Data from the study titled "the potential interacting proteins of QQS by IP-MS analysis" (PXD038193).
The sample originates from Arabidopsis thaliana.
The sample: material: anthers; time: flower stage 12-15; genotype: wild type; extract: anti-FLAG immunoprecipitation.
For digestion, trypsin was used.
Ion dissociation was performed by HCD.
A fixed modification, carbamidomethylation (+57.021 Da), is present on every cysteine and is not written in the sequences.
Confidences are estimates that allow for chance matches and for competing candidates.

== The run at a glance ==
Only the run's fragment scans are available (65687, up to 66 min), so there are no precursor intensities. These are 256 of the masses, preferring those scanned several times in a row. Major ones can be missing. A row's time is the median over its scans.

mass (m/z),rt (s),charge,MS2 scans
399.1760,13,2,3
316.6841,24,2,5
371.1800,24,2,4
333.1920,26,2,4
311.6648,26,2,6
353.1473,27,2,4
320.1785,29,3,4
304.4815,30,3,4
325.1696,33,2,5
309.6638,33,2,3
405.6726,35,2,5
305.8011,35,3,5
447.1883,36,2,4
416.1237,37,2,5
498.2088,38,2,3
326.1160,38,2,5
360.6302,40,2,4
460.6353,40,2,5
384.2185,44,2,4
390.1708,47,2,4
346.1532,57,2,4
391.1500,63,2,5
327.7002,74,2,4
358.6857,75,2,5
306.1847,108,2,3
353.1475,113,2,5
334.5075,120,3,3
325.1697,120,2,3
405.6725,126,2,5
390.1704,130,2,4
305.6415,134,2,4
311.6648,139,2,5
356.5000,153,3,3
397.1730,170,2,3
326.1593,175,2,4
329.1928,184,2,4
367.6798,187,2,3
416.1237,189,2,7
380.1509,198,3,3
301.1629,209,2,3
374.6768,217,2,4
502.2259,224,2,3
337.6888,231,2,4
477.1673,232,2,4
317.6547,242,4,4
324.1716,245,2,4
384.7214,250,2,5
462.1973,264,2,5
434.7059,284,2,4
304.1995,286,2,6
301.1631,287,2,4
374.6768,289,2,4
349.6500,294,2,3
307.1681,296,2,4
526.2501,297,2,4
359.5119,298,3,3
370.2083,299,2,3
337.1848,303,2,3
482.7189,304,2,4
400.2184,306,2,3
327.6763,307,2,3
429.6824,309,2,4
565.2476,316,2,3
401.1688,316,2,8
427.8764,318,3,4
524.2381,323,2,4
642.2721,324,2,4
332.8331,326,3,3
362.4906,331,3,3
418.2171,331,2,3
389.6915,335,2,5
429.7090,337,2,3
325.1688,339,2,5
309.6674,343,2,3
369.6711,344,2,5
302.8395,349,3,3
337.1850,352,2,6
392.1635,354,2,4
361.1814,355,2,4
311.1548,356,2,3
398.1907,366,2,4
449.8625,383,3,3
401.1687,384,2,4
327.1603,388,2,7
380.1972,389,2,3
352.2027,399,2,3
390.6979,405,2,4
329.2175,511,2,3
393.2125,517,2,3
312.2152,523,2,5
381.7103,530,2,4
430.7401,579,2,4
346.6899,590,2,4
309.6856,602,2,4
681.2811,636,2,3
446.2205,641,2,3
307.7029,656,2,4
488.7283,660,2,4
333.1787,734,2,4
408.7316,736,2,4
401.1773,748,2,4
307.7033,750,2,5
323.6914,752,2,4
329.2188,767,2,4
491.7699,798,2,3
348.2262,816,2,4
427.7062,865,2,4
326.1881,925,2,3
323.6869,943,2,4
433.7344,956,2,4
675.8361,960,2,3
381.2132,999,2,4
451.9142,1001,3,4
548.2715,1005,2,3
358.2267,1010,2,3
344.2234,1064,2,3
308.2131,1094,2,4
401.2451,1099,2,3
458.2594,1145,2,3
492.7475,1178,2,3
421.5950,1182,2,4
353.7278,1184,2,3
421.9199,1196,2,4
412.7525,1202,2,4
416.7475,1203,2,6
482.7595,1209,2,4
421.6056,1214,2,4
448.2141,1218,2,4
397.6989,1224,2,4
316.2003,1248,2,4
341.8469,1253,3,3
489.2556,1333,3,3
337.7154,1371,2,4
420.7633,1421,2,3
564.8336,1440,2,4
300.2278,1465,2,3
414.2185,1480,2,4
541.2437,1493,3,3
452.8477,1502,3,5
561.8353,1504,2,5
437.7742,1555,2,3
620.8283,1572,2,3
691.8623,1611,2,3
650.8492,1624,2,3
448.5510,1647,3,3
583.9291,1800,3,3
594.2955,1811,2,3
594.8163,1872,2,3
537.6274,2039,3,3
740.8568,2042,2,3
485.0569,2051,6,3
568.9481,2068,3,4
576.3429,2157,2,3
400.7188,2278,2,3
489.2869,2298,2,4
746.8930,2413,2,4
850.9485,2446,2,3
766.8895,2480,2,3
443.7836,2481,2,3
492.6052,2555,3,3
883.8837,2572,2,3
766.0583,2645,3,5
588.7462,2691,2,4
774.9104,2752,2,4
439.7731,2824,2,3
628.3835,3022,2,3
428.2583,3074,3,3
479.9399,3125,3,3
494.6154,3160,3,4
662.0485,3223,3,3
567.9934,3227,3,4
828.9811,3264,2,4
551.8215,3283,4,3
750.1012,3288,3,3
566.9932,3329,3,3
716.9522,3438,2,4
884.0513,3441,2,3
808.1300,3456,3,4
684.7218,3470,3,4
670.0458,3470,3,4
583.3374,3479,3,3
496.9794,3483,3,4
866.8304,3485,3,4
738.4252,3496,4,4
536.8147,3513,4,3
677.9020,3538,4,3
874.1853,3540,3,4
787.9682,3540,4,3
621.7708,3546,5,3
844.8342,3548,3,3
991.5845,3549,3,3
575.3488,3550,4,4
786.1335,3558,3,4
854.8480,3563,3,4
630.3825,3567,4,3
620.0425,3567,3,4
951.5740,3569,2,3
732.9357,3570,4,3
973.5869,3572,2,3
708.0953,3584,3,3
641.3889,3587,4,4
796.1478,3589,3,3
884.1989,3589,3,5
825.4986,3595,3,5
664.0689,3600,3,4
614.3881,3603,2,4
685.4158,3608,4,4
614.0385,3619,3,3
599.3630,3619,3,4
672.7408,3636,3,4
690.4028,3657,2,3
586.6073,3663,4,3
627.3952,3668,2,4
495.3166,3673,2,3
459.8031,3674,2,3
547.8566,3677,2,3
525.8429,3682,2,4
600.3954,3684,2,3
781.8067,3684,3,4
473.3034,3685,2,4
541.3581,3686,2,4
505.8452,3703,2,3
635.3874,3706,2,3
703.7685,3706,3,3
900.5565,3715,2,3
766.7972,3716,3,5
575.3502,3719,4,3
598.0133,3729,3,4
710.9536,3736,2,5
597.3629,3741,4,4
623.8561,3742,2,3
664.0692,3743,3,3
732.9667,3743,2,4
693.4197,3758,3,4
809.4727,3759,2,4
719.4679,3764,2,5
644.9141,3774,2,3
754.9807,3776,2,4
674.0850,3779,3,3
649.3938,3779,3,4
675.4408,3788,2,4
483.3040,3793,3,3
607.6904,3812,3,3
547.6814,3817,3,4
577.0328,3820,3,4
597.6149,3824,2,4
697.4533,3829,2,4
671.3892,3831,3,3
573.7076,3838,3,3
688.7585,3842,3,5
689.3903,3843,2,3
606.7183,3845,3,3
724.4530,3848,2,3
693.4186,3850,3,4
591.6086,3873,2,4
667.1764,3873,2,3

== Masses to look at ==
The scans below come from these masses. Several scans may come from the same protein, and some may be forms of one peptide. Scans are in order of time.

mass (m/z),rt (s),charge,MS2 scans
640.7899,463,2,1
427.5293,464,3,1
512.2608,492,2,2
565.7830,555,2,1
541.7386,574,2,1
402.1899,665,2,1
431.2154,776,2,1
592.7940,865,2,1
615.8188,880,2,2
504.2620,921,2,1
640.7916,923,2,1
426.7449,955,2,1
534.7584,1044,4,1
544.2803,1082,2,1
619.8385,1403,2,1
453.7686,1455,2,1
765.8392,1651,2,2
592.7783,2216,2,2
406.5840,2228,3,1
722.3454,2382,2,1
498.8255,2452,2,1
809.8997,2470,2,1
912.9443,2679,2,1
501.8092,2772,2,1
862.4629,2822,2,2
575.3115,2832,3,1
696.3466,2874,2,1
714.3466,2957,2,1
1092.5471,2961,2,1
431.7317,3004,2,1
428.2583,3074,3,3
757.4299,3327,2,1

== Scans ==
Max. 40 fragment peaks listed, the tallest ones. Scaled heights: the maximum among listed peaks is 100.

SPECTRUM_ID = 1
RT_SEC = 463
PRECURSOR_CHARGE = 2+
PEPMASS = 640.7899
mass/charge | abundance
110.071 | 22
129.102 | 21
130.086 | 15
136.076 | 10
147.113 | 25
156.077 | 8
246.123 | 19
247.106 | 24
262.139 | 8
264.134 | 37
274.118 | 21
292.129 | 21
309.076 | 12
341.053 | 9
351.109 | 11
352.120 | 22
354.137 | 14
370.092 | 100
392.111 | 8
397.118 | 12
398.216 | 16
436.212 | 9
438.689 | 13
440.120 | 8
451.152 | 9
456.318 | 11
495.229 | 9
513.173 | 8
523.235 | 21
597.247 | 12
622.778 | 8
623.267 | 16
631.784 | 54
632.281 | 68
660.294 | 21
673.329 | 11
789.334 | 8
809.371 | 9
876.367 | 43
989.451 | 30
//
Peptide candidates:
- QYISEHSSSDK (confidence 99%)
Protein: Sulfite oxidase (SOX, Q9S850)
Peak labels:
- 110.071: H immonium
- 129.102: y_1-H2O
- 130.086: y_1-NH3
- 136.076: Y immonium
- 147.113: y_1
- 262.139: y_2
- 264.134: a_2
- 274.118: b_2-H2O
- 292.129: b_2
- 438.689: y_8^2
- 495.229: y_9^2
- 523.235: y_5
- 631.784: p-H2O^2
- 632.281: p-NH3^2
- 660.294: y_6
- 789.334: y_7
- 876.367: y_8
- 989.451: y_9

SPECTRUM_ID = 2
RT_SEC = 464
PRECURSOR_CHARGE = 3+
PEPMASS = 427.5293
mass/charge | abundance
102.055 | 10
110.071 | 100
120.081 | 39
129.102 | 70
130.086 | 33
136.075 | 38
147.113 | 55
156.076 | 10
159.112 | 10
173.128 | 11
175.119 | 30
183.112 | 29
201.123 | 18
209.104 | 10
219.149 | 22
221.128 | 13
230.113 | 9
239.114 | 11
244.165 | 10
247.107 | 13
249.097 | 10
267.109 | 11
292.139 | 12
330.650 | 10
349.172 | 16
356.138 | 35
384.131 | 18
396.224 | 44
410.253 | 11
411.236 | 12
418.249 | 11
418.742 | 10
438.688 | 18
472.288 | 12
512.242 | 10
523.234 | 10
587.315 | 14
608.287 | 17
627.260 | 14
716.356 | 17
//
The same neutral mass as scan 1, in a different charge state and at about the same time. Shared peaks include scan 1's y_1, y_5 and y_8^2.
Peptide candidates:
- QYISEHSSSDK (confidence 99%)
Protein: Sulfite oxidase (SOX, Q9S850)
Peak labels:
- 102.055: E immonium
- 110.071: H immonium
- 129.102: y_1-H2O
- 130.086: y_1-NH3
- 136.075: Y immonium
- 147.113: y_1
- 330.650: y_6^2
- 349.172: y_3
- 438.688: y_8^2
- 523.234: y_5

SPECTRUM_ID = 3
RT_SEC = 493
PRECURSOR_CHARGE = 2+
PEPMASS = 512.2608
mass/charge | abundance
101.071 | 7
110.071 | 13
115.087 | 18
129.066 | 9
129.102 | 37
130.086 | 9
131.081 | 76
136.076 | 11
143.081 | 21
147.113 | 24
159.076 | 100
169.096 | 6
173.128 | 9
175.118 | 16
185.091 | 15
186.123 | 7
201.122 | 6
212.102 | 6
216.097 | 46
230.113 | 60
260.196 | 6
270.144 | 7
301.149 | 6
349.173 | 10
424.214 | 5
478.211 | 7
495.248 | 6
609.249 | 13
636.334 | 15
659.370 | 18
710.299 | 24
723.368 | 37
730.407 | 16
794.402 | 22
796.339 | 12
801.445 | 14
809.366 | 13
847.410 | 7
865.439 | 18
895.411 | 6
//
Peptide candidates:
- SAAASSM[+15.9949]AALK (confidence 99%)
Protein: ATP-citrate synthase beta chain protein 1 (ACLB-1, Q9C522) (or a close relative)
Peak labels:
- 115.087: AA-CO internal
- 129.102: y_1-H2O
- 130.086: y_1-NH3
- 131.081: a_2
- 143.081: AA internal
- 147.113: y_1
- 159.076: b_2
- 212.102: b_3-H2O
- 230.113: b_3
- 260.196: y_2
- 301.149: b_4
- 424.214: y_9-H2O^2
- 636.334: y_6
- 659.370: y_7-CH4SO
- 723.368: y_7
- 730.407: y_8-CH4SO
- 794.402: y_8
- 801.445: y_9-CH4SO
- 865.439: y_9

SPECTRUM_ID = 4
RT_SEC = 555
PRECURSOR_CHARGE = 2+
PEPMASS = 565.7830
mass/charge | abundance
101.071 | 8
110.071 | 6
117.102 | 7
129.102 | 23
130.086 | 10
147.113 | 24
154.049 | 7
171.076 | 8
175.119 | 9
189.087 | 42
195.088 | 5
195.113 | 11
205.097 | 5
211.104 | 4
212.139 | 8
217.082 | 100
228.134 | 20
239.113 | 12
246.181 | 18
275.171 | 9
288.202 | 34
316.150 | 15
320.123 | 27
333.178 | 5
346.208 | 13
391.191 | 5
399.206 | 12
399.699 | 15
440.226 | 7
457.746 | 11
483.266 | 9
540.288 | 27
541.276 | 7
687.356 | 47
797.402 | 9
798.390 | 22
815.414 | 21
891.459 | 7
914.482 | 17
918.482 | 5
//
Peptide candidates:
- SEVQFGHAGAK (confidence 99%)
Protein: ATP-citrate synthase beta chain protein 1 (ACLB-1, Q9C522) (or a close relative)
Peak labels:
- 101.071: Q immonium
- 110.071: H immonium
- 129.102: y_1-H2O
- 130.086: y_1-NH3
- 147.113: y_1
- 189.087: a_2
- 195.088: GH internal
- 205.097: FG internal
- 217.082: b_2
- 228.134: VQ internal
- 275.171: y_3
- 316.150: b_3
- 346.208: y_4
- 399.699: y_8-NH3^2
- 457.746: y_9^2
- 483.266: y_5
- 540.288: y_6
- 687.356: y_7
- 798.390: y_8-NH3
- 815.414: y_8
- 914.482: y_9

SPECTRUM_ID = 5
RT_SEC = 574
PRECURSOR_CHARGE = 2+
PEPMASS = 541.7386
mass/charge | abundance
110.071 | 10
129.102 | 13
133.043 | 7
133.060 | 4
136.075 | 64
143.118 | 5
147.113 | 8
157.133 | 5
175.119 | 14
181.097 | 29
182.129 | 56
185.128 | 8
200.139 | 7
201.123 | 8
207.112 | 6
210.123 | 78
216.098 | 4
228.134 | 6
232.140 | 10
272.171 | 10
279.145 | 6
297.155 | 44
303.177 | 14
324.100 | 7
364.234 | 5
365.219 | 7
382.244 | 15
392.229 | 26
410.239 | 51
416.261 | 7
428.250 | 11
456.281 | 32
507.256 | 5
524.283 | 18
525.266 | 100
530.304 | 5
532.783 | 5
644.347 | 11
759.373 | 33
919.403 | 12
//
Peptide candidates:
- YCDNNLAGR (confidence 99%)
Protein: Root phototropism protein 2 (RPT2, Q682S0)
Peak labels:
- 133.043: C(cam) immonium
- 136.075: Y immonium
- 175.119: y_1
- 232.140: y_2
- 303.177: y_3
- 324.100: b_2
- 416.261: y_4
- 530.304: y_5
- 644.347: y_6
- 759.373: y_7
- 919.403: y_8

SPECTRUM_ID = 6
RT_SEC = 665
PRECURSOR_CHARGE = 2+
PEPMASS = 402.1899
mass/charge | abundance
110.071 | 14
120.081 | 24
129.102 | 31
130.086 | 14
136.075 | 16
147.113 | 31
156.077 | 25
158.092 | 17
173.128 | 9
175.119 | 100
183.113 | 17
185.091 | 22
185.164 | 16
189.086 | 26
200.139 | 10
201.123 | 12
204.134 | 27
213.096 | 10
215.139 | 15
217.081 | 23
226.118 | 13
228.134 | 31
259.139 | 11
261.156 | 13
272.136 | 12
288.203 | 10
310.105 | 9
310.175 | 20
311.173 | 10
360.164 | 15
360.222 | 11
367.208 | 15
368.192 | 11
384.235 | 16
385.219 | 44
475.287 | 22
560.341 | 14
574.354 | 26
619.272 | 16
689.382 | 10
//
Against scan 4, the neutral mass is about 327.19 Da lighter. Shared peaks include that scan's b_2. Moved by the same mass: scan 4's y_5 to 156.077 (y_1 here), y_6 to 213.096 (y_2 here), y_7 to 360.164 (y_3 here).
Peptide candidates:
- SEVQFGH (confidence 60%)
Protein: ATP-citrate synthase beta chain protein 1 (ACLB-1, Q9C522) (or a close relative), if the peptide is right
Peak labels:
- 110.071: H immonium
- 120.081: F immonium
- 156.077: y_1
- 189.086: a_2
- 213.096: y_2
- 217.081: b_2
- 360.164: y_3

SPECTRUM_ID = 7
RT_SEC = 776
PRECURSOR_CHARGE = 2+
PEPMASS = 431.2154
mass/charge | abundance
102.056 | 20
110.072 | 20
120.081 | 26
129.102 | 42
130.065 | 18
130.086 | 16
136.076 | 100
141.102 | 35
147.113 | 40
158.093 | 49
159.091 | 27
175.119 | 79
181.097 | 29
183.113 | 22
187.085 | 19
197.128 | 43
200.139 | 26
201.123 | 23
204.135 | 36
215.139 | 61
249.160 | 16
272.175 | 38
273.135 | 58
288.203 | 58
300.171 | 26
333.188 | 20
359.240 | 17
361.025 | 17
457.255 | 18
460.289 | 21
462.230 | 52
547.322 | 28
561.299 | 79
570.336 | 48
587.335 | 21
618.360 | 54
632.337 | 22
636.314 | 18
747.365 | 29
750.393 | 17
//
Peptide candidates:
- NWVEASR (confidence 99%)
Protein: Sulfite oxidase (SOX, Q9S850)
Peak labels:
- 102.056: E immonium
- 158.093: y_1-NH3
- 159.091: W immonium
- 175.119: y_1
- 273.135: a_2
- 333.188: y_3
- 462.230: y_4
- 561.299: y_5

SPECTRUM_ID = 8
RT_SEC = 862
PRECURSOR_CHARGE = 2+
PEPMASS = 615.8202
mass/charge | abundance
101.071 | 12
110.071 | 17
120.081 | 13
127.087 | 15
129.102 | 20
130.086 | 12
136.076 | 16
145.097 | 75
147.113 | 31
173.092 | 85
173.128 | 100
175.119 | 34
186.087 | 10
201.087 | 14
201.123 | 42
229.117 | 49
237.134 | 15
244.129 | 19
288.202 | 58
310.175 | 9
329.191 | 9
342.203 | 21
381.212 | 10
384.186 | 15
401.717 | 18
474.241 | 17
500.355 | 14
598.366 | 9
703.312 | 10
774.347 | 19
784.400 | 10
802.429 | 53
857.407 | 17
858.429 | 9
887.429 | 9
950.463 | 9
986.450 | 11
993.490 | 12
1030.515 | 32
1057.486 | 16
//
Peptide candidates:
- SLGGNPTESQLK (confidence 90%)
Protein: Probable calcium-binding protein CML14 (CML14, Q8VZ50)
Peak labels:
- 101.071: Q immonium
- 129.102: y_1-H2O
- 130.086: y_1-NH3
- 147.113: y_1
- 173.128: a_2
- 201.123: b_2
- 401.717: y_7^2
- 802.429: y_7
- 1030.515: y_10

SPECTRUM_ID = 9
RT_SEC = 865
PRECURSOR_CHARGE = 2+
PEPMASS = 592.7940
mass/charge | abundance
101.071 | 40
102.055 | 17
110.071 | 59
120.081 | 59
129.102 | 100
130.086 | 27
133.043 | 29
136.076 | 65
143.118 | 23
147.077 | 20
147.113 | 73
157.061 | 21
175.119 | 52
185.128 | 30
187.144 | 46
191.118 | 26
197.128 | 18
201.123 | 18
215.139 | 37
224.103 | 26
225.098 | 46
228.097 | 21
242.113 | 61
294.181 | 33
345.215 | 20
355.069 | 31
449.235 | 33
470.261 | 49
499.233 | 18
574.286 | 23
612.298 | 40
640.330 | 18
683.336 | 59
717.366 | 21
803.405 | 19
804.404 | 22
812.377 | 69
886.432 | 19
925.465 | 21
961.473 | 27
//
Peptide candidates:
- GTTLEAYGSSAK (confidence 99%)
Protein: Uncharacterized protein At2g25800 (At2g25800, O82317)
Peak labels:
- 102.055: E immonium
- 129.102: y_1-H2O
- 130.086: y_1-NH3
- 136.076: Y immonium
- 147.113: y_1
- 201.123: y_2-NH3
- 242.113: b_3-H2O
- 449.235: y_5
- 612.298: y_6
- 683.336: y_7
- 812.377: y_8
- 925.465: y_9

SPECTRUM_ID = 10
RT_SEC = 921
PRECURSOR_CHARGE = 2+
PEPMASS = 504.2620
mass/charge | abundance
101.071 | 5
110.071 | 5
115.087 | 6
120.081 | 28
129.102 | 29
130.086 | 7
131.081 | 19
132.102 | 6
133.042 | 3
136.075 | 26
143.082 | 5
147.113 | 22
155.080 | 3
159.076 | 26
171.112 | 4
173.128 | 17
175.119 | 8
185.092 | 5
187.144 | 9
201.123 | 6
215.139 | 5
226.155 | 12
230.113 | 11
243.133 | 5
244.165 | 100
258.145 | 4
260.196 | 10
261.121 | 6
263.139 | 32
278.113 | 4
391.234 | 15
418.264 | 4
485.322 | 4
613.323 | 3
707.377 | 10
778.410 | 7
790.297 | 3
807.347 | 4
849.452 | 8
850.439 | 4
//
Compared with scan 3, this peptide measures about 16.00 Da lighter. The peaks in common include scan 3's b_2, b_3, y_1 and y_2. Moved by the same mass: scan 3's y_7 to 707.377, y_8 to 778.410, y_9 to 849.452.
Peptide candidates:
- SAAASSMAALK (confidence 99%)
Protein: ATP-citrate synthase beta chain protein 1 (ACLB-1, Q9C522) (or a close relative)
Peak labels:
- 129.102: y_1-H2O
- 130.086: y_1-NH3
- 131.081: a_2
- 147.113: y_1
- 159.076: b_2
- 230.113: b_3
- 260.196: y_2
- 707.377: y_7
- 778.410: y_8
- 849.452: y_9

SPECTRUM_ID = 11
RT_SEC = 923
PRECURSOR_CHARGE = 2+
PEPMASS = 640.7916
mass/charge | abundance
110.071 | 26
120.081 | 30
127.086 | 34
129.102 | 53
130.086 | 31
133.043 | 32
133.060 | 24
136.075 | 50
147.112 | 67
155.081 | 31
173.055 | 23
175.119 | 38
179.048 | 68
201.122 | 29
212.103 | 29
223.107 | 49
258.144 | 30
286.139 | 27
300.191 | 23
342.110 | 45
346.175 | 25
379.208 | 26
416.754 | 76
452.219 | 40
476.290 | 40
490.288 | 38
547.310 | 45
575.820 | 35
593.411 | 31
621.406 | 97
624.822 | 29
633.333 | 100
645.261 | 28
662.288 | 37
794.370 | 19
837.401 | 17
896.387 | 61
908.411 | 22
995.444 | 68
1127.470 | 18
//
Peptide candidates:
- DGLSNDQVSSMK (confidence 99%)
Protein: Probable calcium-binding protein CML14 (CML14, Q8VZ50)
Peak labels:
- 129.102: y_1-H2O
- 130.086: y_1-NH3
- 147.112: y_1
- 173.055: b_2
- 258.144: a_3
- 286.139: b_3
- 452.219: y_4
- 794.370: y_7
- 908.411: y_8
- 995.444: y_9

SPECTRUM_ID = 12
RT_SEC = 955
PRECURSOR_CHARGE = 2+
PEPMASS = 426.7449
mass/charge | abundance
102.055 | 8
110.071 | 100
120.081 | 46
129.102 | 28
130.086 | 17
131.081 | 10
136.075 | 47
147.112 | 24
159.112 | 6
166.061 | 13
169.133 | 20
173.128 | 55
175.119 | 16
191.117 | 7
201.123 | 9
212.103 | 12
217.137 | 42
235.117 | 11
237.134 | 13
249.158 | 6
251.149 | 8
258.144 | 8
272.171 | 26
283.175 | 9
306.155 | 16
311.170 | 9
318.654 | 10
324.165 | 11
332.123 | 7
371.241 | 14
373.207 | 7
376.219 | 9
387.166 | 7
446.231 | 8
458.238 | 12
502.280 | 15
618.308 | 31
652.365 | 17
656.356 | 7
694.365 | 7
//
Peptide candidates: not identified

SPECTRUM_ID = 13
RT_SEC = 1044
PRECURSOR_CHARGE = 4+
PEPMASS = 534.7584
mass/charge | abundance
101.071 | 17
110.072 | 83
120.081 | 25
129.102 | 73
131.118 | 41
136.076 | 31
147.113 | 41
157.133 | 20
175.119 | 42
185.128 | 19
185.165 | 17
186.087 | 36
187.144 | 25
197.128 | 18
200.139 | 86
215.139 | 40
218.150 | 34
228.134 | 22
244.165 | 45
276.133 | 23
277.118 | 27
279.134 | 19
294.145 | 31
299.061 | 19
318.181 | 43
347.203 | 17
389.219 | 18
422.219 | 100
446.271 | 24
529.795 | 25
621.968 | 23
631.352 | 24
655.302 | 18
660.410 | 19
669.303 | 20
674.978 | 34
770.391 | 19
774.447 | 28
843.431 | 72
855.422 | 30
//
Peptide candidates:
- LCADHGPCVSGAHNTIVTAR (confidence 90%)
Protein: ATP-citrate synthase beta chain protein 1 (ACLB-1, Q9C522) (or a close relative)
Peak labels:
- 110.072: H immonium
- 175.119: y_1
- 347.203: y_3
- 446.271: y_4
- 660.410: y_6
- 674.978: y_19^3
- 770.391: y_15^2
- 774.447: y_7

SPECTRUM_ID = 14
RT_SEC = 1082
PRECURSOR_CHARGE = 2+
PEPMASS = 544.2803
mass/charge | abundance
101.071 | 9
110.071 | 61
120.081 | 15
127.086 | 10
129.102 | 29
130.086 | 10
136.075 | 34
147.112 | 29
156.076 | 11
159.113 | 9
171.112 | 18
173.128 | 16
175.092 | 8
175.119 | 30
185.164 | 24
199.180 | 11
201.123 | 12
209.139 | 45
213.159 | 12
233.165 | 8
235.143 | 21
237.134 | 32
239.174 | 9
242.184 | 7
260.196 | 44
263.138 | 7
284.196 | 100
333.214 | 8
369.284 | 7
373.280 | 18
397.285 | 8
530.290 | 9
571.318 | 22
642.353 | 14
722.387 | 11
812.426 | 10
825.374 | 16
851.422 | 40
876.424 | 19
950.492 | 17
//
Peptide candidates:
- HVEFVSVDR (confidence 99%)
Protein: Sulfite oxidase (SOX, Q9S850)
Peak labels:
- 110.071: H immonium
- 120.081: F immonium
- 175.119: y_1
- 209.139: a_2
- 237.134: b_2
- 722.387: y_6
- 851.422: y_7
- 950.492: y_8

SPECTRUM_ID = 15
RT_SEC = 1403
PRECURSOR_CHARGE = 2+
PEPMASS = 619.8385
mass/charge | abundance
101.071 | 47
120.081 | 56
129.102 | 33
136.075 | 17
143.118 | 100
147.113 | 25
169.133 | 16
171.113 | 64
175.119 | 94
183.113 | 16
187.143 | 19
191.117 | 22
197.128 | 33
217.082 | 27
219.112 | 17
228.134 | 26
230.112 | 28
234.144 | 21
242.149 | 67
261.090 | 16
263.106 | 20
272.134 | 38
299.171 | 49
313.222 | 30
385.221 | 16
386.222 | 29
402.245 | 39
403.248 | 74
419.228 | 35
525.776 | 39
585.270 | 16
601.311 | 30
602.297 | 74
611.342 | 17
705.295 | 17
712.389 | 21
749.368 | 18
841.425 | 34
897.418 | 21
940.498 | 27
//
Peptide candidates:
- AVQVETYTLSK (confidence 99%)
Protein: ATP-citrate synthase beta chain protein 1 (ACLB-1, Q9C522)
Peak labels:
- 101.071: Q immonium
- 129.102: y_1-H2O
- 136.075: Y immonium
- 143.118: a_2
- 147.113: y_1
- 171.113: b_2
- 234.144: y_2
- 299.171: b_3
- 525.776: y_9-H2O^2
- 611.342: y_5
- 712.389: y_6
- 841.425: y_7
- 940.498: y_8

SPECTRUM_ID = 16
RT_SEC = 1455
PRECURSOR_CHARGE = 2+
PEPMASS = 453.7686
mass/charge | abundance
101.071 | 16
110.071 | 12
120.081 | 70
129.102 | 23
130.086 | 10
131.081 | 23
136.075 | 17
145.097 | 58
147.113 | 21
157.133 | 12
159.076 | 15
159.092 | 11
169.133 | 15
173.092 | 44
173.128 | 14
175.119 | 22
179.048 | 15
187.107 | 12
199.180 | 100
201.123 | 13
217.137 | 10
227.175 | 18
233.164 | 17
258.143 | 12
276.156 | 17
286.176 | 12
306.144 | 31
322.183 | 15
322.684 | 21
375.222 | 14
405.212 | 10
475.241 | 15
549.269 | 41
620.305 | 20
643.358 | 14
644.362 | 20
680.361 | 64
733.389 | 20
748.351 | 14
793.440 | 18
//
Peptide candidates:
- IISAFVEK (confidence 99%)
Protein: Root phototropism protein 2 (RPT2, Q682S0)
Peak labels:
- 120.081: F immonium
- 129.102: y_1-H2O
- 130.086: y_1-NH3
- 147.113: y_1
- 199.180: a_2
- 227.175: b_2
- 258.143: y_2-H2O
- 276.156: y_2
- 306.144: SAF internal
- 375.222: y_3
- 405.212: SAFV internal
- 680.361: y_6
- 793.440: y_7

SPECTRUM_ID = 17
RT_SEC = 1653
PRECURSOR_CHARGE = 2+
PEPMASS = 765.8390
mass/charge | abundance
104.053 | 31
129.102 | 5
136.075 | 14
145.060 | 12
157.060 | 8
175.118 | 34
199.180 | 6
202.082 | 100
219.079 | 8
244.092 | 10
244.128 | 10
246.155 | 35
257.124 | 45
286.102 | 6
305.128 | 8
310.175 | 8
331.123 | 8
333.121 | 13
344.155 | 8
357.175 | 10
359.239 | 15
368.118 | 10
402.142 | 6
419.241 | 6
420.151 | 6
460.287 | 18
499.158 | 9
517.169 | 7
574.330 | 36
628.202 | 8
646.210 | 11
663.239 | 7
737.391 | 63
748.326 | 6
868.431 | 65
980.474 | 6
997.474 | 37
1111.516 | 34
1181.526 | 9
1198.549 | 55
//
Peptide candidates:
- SGGMSNEMYNTIAR (confidence 99%)
Protein: ATP-citrate synthase beta chain protein 1 (ACLB-1, Q9C522)
Peak labels:
- 104.053: M immonium
- 136.075: Y immonium
- 145.060: b_2
- 175.118: y_1
- 202.082: b_3
- 219.079: MS internal
- 244.092: NE internal
- 246.155: y_2
- 305.128: a_4
- 331.123: SNE internal
- 333.121: b_4
- 359.239: y_3
- 402.142: b_5-H2O
- 420.151: b_5
- 460.287: y_4
- 517.169: b_6-NH3
- 574.330: y_5
- 646.210: b_7-NH3
- 663.239: b_7
- 737.391: y_6
- 868.431: y_7
- 997.474: y_8
- 1111.516: y_9
- 1181.526: y_10-NH3
- 1198.549: y_10

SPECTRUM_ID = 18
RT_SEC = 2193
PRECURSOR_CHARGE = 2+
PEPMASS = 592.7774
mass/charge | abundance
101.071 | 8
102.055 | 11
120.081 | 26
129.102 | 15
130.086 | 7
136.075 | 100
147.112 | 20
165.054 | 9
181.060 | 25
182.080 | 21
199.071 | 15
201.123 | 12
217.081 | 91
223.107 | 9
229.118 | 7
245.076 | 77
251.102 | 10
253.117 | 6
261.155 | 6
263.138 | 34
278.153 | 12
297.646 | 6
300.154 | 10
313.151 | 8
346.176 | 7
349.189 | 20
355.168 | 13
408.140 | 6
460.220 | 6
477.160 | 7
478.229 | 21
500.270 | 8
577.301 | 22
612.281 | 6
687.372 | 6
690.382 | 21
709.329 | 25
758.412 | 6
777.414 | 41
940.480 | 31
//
Peptide candidates:
- DEYSLVEAMK (confidence 99%)
Protein: ATP-citrate synthase beta chain protein 1 (ACLB-1, Q9C522)
Peak labels:
- 102.055: E immonium
- 129.102: y_1-H2O
- 130.086: y_1-NH3
- 136.075: Y immonium
- 147.112: y_1
- 201.123: SL internal
- 217.081: a_2
- 223.107: YS-CO internal
- 229.118: VE internal
- 245.076: b_2
- 251.102: YS internal
- 278.153: y_2
- 300.154: VEA internal
- 349.189: y_3
- 408.140: b_3
- 460.220: y_4-H2O
- 477.160: b_4-H2O
- 478.229: y_4
- 577.301: y_5
- 690.382: y_6
- 777.414: y_7
- 940.480: y_8

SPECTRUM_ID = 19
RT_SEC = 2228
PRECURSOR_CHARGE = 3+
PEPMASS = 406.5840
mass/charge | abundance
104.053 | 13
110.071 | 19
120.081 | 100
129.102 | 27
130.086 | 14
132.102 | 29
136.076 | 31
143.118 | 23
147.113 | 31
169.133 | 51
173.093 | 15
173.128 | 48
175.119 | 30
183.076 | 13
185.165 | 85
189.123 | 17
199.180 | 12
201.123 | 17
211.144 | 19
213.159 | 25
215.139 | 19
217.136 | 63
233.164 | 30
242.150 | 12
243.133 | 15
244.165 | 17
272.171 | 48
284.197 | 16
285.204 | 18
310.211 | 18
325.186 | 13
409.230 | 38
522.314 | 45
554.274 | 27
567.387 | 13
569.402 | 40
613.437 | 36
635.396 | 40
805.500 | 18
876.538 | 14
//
Peptide candidates:
- VLEAGLLLHPR (confidence 99%)
Protein: Uncharacterized protein At2g25800 (At2g25800, O82317)
Peak labels:
- 110.071: H immonium
- 175.119: y_1
- 185.165: a_2
- 213.159: b_2
- 242.150: AGL internal
- 272.171: y_2
- 284.197: GLL internal
- 409.230: y_3
- 522.314: y_4
- 635.396: y_5
- 805.500: y_7
- 876.538: y_8

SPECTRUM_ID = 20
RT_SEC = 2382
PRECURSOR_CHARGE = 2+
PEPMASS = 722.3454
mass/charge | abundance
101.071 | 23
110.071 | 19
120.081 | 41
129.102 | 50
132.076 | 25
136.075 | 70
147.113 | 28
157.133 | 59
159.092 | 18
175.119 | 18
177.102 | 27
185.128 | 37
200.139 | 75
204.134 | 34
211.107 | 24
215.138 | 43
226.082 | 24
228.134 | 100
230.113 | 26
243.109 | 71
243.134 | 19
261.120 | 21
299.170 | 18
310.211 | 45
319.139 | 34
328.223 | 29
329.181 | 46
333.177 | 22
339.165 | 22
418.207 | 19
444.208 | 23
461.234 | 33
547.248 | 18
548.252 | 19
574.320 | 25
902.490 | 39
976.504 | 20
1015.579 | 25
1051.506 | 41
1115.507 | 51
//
Peptide candidates:
- NLTPYEFVEGM[+15.9949]K (confidence 90%)
Protein: ATP-citrate synthase beta chain protein 1 (ACLB-1, Q9C522) (or a close relative)
Peak labels:
- 120.081: F immonium
- 129.102: y_1-H2O
- 136.075: Y immonium
- 147.113: y_1
- 200.139: a_2
- 211.107: b_2-NH3
- 228.134: b_2
- 329.181: b_3
- 1051.506: y_9-CH4SO
- 1115.507: y_9
Likely co-fragmented peptide: ALNQLNTLIQEGK [z=2] - b_2 185.128, y_2 204.134, b_3 299.170, y_3 333.177, y_4 461.234, y_5 574.320, y_8 902.490, y_9 1015.579

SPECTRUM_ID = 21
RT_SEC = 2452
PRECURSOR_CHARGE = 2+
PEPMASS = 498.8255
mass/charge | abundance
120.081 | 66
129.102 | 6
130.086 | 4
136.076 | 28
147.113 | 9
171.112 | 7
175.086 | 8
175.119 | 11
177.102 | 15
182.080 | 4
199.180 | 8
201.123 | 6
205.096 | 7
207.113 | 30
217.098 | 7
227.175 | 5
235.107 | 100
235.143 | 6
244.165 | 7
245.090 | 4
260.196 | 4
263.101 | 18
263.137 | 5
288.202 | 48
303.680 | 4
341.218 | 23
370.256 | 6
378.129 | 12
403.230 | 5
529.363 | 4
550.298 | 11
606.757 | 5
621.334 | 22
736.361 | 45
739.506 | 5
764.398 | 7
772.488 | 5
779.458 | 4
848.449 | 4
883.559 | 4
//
Peptide candidates:
- LGSPLLLGVK (confidence 90%)
Protein: Glutamine--fructose-6-phosphate aminotransferase [isomerizing] 1 (GFAT1, Q9LIP9)
Peak labels:
- 129.102: y_1-H2O
- 130.086: y_1-NH3
- 147.113: y_1
- 171.112: b_2
- 370.256: y_7^2
- 739.506: y_7
- 883.559: y_9
Likely co-fragmented peptide: DFDAFDLR [z=2] - y_1 175.119, b_2 263.101, y_2 288.202, b_3 378.129, y_3 403.230, y_4 550.298, y_5 621.334, y_6 736.361

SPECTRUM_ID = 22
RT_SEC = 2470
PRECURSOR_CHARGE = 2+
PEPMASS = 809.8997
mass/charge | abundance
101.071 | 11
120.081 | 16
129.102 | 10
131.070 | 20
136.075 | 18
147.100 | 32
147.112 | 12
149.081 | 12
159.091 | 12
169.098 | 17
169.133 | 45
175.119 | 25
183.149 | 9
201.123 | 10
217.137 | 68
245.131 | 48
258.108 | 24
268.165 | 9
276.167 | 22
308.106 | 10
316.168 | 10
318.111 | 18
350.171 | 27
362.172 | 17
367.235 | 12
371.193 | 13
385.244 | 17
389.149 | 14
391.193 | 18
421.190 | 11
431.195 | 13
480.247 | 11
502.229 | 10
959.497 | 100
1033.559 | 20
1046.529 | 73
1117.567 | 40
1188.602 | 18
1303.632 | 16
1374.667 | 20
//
Peptide candidates:
- LMADAASPACILETR (confidence 99%)
Protein: Nicotinate-nucleotide pyrophosphorylase [carboxylating], chloroplastic (QPT, Q9ZU32)
Peak labels:
- 169.098: PA internal
- 175.119: y_1
- 217.137: a_2
- 245.131: b_2
- 258.108: ADA internal
- 276.167: y_2
- 316.168: b_3
- 318.111: MAD internal
- 389.149: MADA internal
- 431.195: b_4
- 480.247: y_8^2
- 502.229: b_5
- 959.497: y_8
- 1046.529: y_9
- 1117.567: y_10
- 1188.602: y_11
- 1303.632: y_12
- 1374.667: y_13

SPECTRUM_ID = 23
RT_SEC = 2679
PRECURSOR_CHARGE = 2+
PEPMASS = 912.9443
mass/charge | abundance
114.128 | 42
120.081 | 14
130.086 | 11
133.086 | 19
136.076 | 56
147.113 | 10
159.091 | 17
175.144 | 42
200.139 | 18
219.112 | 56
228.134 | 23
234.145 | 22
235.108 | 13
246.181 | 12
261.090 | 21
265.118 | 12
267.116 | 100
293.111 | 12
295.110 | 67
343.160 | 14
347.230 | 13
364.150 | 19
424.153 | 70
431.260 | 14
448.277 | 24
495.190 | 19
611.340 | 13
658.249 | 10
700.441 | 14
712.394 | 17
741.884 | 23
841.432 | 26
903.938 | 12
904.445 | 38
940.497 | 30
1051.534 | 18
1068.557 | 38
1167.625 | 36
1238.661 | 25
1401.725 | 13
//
Against scan 15, the neutral mass is about 586.21 Da heavier. Shared peaks include that scan's y_1, y_2, y_5, y_6, y_7 and y_8.
Peptide candidates:
- YMEYAVQVETYTLSK (confidence 99%)
Protein: ATP-citrate synthase beta chain protein 1 (ACLB-1, Q9C522)
Peak labels:
- 130.086: y_1-NH3
- 136.076: Y immonium
- 147.113: y_1
- 200.139: VQ-CO internal
- 228.134: VQ internal
- 234.145: y_2
- 235.108: YA internal
- 261.090: ME internal
- 265.118: TY internal
- 267.116: a_2
- 293.111: EY internal
- 295.110: b_2
- 347.230: y_3
- 364.150: EYA internal
- 424.153: b_3
- 448.277: y_4
- 495.190: MEYA internal
- 611.340: y_5
- 658.249: b_5
- 712.394: y_6
- 841.432: y_7
- 903.938: p-H2O^2
- 940.497: y_8
- 1051.534: y_9-NH3
- 1068.557: y_9
- 1167.625: y_10
- 1238.661: y_11
- 1401.725: y_12

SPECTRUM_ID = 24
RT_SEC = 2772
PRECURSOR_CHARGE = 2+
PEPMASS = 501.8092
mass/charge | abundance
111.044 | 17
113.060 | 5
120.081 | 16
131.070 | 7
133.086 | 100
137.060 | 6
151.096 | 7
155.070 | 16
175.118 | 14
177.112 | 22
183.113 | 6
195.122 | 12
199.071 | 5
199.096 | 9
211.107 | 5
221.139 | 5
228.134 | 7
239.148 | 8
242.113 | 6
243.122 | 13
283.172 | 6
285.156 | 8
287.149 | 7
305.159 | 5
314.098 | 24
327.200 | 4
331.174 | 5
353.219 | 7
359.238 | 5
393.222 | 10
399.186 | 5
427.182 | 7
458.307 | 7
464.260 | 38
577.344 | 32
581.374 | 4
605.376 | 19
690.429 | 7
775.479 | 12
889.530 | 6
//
Peptide candidates:
- LNGLFVLAR (confidence 99%)
Protein: ATP-citrate synthase beta chain protein 1 (ACLB-1, Q9C522) (or a close relative)
Peak labels:
- 120.081: F immonium
- 175.118: y_1
- 211.107: b_2-NH3
- 228.134: b_2
- 285.156: b_3
- 359.238: y_3
- 458.307: y_4
- 605.376: y_5
- 775.479: y_7
- 889.530: y_8

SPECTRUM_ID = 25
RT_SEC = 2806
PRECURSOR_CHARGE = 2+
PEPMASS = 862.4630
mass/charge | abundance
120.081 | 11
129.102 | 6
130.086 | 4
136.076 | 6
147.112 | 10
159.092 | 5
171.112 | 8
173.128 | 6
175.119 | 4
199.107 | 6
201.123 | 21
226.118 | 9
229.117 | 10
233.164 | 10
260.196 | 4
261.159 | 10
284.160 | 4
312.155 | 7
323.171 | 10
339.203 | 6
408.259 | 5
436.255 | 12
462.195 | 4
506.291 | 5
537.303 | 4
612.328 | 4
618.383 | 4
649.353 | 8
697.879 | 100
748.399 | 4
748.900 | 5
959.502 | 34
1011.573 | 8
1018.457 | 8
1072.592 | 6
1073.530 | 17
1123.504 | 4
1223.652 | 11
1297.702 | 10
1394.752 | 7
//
Peptide candidates:
- EVTPPQIPEDLSSAIK (confidence 99%)
Protein: ATP-citrate synthase beta chain protein 1 (ACLB-1, Q9C522)
Peak labels:
- 129.102: y_1-H2O
- 130.086: y_1-NH3
- 147.112: y_1
- 171.112: TP-CO internal
- 199.107: TP internal
- 201.123: a_2
- 226.118: PQ internal
- 229.117: b_2
- 260.196: y_2
- 312.155: b_3-H2O
- 323.171: PPQ internal
- 339.203: PQI internal
- 436.255: PPQI internal
- 618.383: y_6
- 649.353: y_12^2
- 697.879: y_13^2
- 748.399: y_14^2
- 748.900: y_14^2 iso1
- 959.502: y_9
- 1072.592: y_10
- 1297.702: y_12
- 1394.752: y_13

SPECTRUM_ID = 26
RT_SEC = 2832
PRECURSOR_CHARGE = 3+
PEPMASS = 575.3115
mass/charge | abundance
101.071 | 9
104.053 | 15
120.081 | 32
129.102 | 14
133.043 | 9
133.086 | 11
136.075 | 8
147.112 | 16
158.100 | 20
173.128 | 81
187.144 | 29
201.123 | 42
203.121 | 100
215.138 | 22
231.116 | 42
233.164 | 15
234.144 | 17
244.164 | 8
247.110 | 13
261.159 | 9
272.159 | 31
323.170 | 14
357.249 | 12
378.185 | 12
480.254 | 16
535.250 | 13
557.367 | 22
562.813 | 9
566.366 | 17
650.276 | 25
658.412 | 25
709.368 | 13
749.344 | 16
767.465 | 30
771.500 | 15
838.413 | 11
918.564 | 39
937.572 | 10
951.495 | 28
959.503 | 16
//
Peptide candidates:
- EVTPPQIPEDLSSAIK (confidence 60%)
Protein: ATP-citrate synthase beta chain protein 1 (ACLB-1, Q9C522), if the peptide is right
Peak labels:
- 101.071: Q immonium
- 129.102: y_1-H2O
- 147.112: y_1
- 201.123: a_2
- 480.254: y_9^2
- 959.503: y_9
Likely co-fragmented peptide: MVFLTPTVIK [z=2] - b_2 231.116, b_3 378.185, y_5 557.367, y_6 658.412, y_7 771.500, y_8 918.564

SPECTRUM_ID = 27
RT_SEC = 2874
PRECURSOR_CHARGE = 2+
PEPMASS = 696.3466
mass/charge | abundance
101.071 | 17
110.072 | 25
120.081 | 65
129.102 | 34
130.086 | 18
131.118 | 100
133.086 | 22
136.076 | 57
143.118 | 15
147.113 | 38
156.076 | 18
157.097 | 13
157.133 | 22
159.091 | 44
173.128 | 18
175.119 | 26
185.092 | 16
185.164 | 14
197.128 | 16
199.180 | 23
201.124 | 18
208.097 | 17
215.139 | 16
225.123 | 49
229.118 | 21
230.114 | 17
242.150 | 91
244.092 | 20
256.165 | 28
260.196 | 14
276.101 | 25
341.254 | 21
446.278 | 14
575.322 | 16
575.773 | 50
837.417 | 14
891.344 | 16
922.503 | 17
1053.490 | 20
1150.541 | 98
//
Peptide candidates:
- LQPSEFDEWIK (confidence 99%)
Protein: Probable calcium-binding protein CML14 (CML14, Q8VZ50)
Peak labels:
- 101.071: Q immonium
- 120.081: F immonium
- 129.102: y_1-H2O
- 130.086: y_1-NH3
- 147.113: y_1
- 157.097: PS-CO internal
- 159.091: W immonium
- 185.092: PS internal
- 225.123: b_2-NH3
- 242.150: b_2
- 260.196: y_2
- 446.278: y_3
- 575.322: y_4
- 575.773: y_9^2
- 837.417: y_6
- 1053.490: y_8
- 1150.541: y_9

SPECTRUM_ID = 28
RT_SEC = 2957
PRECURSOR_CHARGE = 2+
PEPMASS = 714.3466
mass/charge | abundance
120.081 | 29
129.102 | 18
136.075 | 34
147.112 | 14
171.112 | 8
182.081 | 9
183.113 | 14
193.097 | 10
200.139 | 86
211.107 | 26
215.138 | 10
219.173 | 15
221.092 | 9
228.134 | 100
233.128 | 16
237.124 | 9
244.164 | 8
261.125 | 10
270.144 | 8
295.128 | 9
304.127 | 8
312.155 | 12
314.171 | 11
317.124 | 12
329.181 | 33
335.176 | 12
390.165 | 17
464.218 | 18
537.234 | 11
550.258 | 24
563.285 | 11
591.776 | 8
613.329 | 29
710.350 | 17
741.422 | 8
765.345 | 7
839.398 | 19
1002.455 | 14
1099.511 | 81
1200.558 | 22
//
Against scan 20, the neutral mass is about 16.00 Da lighter. Recurring here: scan 20's b_2, b_3 and y_1. Shifted by that mass: scan 20's y_9 to 1099.511.
Peptide candidates:
- NLTPYEFVEGMK (confidence 99%)
Protein: ATP-citrate synthase beta chain protein 1 (ACLB-1, Q9C522) (or a close relative)
Peak labels:
- 120.081: F immonium
- 129.102: y_1-H2O
- 136.075: Y immonium
- 147.112: y_1
- 200.139: a_2
- 211.107: b_2-NH3
- 215.138: LT internal
- 228.134: b_2
- 261.125: y_2-NH3
- 312.155: b_3-NH3
- 329.181: b_3
- 335.176: y_3
- 390.165: PYE internal
- 464.218: y_4
- 537.234: PYEF internal
- 550.258: y_9^2
- 563.285: y_5
- 591.776: y_10-H2O^2
- 710.350: y_6
- 765.345: PYEFVE internal
- 839.398: y_7
- 1002.455: y_8
- 1099.511: y_9
- 1200.558: y_10

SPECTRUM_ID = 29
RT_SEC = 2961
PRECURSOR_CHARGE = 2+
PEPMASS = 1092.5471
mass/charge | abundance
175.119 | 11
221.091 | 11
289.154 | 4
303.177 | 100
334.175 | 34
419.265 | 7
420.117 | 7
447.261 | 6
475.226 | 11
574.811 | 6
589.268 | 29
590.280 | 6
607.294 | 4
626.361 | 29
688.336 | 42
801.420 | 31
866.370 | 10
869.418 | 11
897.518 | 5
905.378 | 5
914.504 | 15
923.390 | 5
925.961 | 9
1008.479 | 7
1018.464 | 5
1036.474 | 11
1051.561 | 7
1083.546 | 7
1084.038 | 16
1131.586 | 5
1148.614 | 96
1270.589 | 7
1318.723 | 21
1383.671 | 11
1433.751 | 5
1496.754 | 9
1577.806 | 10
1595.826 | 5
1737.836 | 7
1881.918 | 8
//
Peptide candidates:
- YGLLCGSDGLPHLIVNGDQR (confidence 99%)
Protein: Photosystem I reaction center subunit III, chloroplastic (PSAF, Q9SHE8)
Peak labels:
- 175.119: y_1
- 221.091: b_2
- 303.177: y_2
- 334.175: b_3
- 419.265: a_4
- 420.117: CGSD internal
- 447.261: b_4
- 475.226: y_4
- 574.811: y_10^2
- 589.268: y_5
- 607.294: b_5
- 688.336: y_6
- 801.420: y_7
- 866.370: b_8
- 869.418: y_16^2
- 905.378: b_9-H2O
- 914.504: y_8
- 923.390: b_9
- 925.961: y_17^2
- 1008.479: a_10
- 1018.464: b_10-H2O
- 1036.474: b_10
- 1051.561: y_9
- 1083.546: p-H2O^2
- 1084.038: p-NH3^2
- 1131.586: y_10-NH3
- 1148.614: y_10
- 1270.589: b_12
- 1318.723: y_12
- 1383.671: b_13
- 1433.751: y_13
- 1496.754: b_14
- 1577.806: y_15
- 1595.826: b_15
- 1737.836: y_16
- 1881.918: b_18

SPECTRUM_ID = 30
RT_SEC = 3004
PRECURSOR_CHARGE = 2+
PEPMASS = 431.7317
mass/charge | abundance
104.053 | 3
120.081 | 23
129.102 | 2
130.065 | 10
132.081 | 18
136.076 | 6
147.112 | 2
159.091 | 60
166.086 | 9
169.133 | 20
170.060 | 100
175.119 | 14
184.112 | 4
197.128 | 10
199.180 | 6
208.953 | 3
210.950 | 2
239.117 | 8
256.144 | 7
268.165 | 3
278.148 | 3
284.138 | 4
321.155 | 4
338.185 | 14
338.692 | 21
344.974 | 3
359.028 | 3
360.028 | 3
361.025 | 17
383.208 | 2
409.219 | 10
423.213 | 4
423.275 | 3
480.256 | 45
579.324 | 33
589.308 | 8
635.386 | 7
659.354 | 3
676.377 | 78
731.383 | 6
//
Peptide candidates:
- WPVAAYR (confidence 99%)
Protein: Photosystem I reaction center subunit III, chloroplastic (PSAF, Q9SHE8)
Peak labels:
- 136.076: Y immonium
- 159.091: W immonium
- 169.133: PV-CO internal
- 175.119: y_1
- 197.128: PV internal
- 256.144: a_2
- 268.165: PVA internal
- 284.138: b_2
- 321.155: y_2-NH3
- 338.185: y_2
- 338.692: y_6^2
- 383.208: b_3
- 409.219: y_3
- 480.256: y_4
- 579.324: y_5
- 659.354: y_6-NH3
- 676.377: y_6

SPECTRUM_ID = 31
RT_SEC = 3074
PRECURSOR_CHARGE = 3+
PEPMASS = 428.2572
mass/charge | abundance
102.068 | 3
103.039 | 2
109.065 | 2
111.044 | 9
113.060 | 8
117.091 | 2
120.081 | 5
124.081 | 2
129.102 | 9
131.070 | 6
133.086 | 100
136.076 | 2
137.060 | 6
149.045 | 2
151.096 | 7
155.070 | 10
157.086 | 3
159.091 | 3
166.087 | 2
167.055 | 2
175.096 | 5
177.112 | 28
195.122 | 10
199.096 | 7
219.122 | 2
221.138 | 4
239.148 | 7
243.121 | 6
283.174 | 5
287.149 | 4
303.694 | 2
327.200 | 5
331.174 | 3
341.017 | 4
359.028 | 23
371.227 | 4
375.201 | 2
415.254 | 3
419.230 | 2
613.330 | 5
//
Peptide candidates: not identified

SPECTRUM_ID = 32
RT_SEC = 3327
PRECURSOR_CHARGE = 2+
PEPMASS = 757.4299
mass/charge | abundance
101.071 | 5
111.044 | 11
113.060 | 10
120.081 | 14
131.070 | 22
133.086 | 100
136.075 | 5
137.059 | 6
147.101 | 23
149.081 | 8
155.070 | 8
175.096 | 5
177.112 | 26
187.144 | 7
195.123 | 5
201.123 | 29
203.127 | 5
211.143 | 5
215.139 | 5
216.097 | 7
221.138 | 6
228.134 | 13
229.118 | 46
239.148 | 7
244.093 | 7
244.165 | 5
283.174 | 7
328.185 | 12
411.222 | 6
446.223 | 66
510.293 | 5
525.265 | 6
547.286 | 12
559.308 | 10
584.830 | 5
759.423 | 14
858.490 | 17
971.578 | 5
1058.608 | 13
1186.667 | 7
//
Peptide candidates:
- DLVQSIVSLLPSDK (confidence 99%)
Protein: Root phototropism protein 2 (RPT2, Q682S0)
Peak labels:
- 101.071: Q immonium
- 201.123: a_2
- 211.143: LP internal
- 216.097: QS internal
- 228.134: VQ internal
- 229.118: b_2
- 328.185: b_3
- 446.223: y_4
- 525.265: b_5-H2O
- 559.308: y_5
- 584.830: y_11-H2O^2
- 759.423: y_7
- 858.490: y_8
- 971.578: y_9
- 1058.608: y_10
- 1186.667: y_11

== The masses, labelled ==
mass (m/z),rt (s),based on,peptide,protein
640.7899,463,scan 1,QYISEHSSSDK,SOX
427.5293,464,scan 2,QYISEHSSSDK,SOX
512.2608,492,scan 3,SAAASSM[+15.9949]AALK,ACLB-1 (or a close relative)
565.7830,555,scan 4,SEVQFGHAGAK,ACLB-1 (or a close relative)
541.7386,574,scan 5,YCDNNLAGR,RPT2
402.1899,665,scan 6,SEVQFGH (uncertain),"ACLB-1 (or a close relative), if the peptide is right"
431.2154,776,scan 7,NWVEASR,SOX
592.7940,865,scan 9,GTTLEAYGSSAK,Uncharacterized protein At2g25800 (O82317)
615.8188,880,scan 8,SLGGNPTESQLK,CML14
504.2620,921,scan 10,SAAASSMAALK,ACLB-1 (or a close relative)
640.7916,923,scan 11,DGLSNDQVSSMK,CML14
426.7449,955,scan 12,unknown,-
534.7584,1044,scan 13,LCADHGPCVSGAHNTIVTAR,ACLB-1 (or a close relative)
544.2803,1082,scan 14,HVEFVSVDR,SOX
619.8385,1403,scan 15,AVQVETYTLSK,ACLB-1
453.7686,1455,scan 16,IISAFVEK,RPT2
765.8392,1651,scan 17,SGGMSNEMYNTIAR,ACLB-1
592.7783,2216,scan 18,DEYSLVEAMK,ACLB-1
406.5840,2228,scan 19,VLEAGLLLHPR,Uncharacterized protein At2g25800 (O82317)
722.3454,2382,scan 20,NLTPYEFVEGM[+15.9949]K,ACLB-1 (or a close relative)
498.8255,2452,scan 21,LGSPLLLGVK,GFAT1
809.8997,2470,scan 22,LMADAASPACILETR,QPT
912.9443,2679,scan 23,YMEYAVQVETYTLSK,ACLB-1
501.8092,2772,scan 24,LNGLFVLAR,ACLB-1 (or a close relative)
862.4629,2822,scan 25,EVTPPQIPEDLSSAIK,ACLB-1
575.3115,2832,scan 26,EVTPPQIPEDLSSAIK (uncertain),"ACLB-1, if the peptide is right"
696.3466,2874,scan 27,LQPSEFDEWIK,CML14
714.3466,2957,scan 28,NLTPYEFVEGMK,ACLB-1 (or a close relative)
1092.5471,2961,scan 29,YGLLCGSDGLPHLIVNGDQR,PSAF
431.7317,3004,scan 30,WPVAAYR,PSAF
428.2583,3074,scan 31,"probably a PEG-type polymer or detergent, in a series with steps of C2H4O",-
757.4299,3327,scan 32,DLVQSIVSLLPSDK,RPT2

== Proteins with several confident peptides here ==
- Scans 1, 2, 7 and 14: 3 peptides of Sulfite oxidase (SOX, Q9S850). These scans cover residues 154-162, 310-316 and 323-333 of its 393 residues.
- Scans 3, 4, 10, 13, 15, 17, 18, 20, 23, 24, 25 and 28: 10 peptides of ATP-citrate synthase beta chain protein 1 (ACLB-1, Q9C522). These scans cover residues 90-100, 176-189, 236-245, 267-277, 328-343, 409-428, 466-477, 516-530 and 570-578 of its 608 residues. 5 of the peptides could also come from a close relative. Scans 6 and 26 may belong here too.
- Scans 5, 16 and 32: 3 peptides of Root phototropism protein 2 (RPT2, Q682S0). These scans cover residues 119-127, 260-273 and 338-345 of its 593 residues.
- Scans 8, 11 and 27: 3 peptides of Probable calcium-binding protein CML14 (CML14, Q8VZ50). These scans cover residues 4-15, 40-51 and 116-126 of its 148 residues.
- Scans 9 and 19: 2 peptides of Uncharacterized protein At2g25800 (At2g25800, O82317). These scans cover residues 213-223 and 936-947 of its 993 residues.
- Scans 29 and 30: 2 peptides of Photosystem I reaction center subunit III, chloroplastic (PSAF, Q9SHE8). These scans cover residues 126-145 and 203-209 of its 221 residues.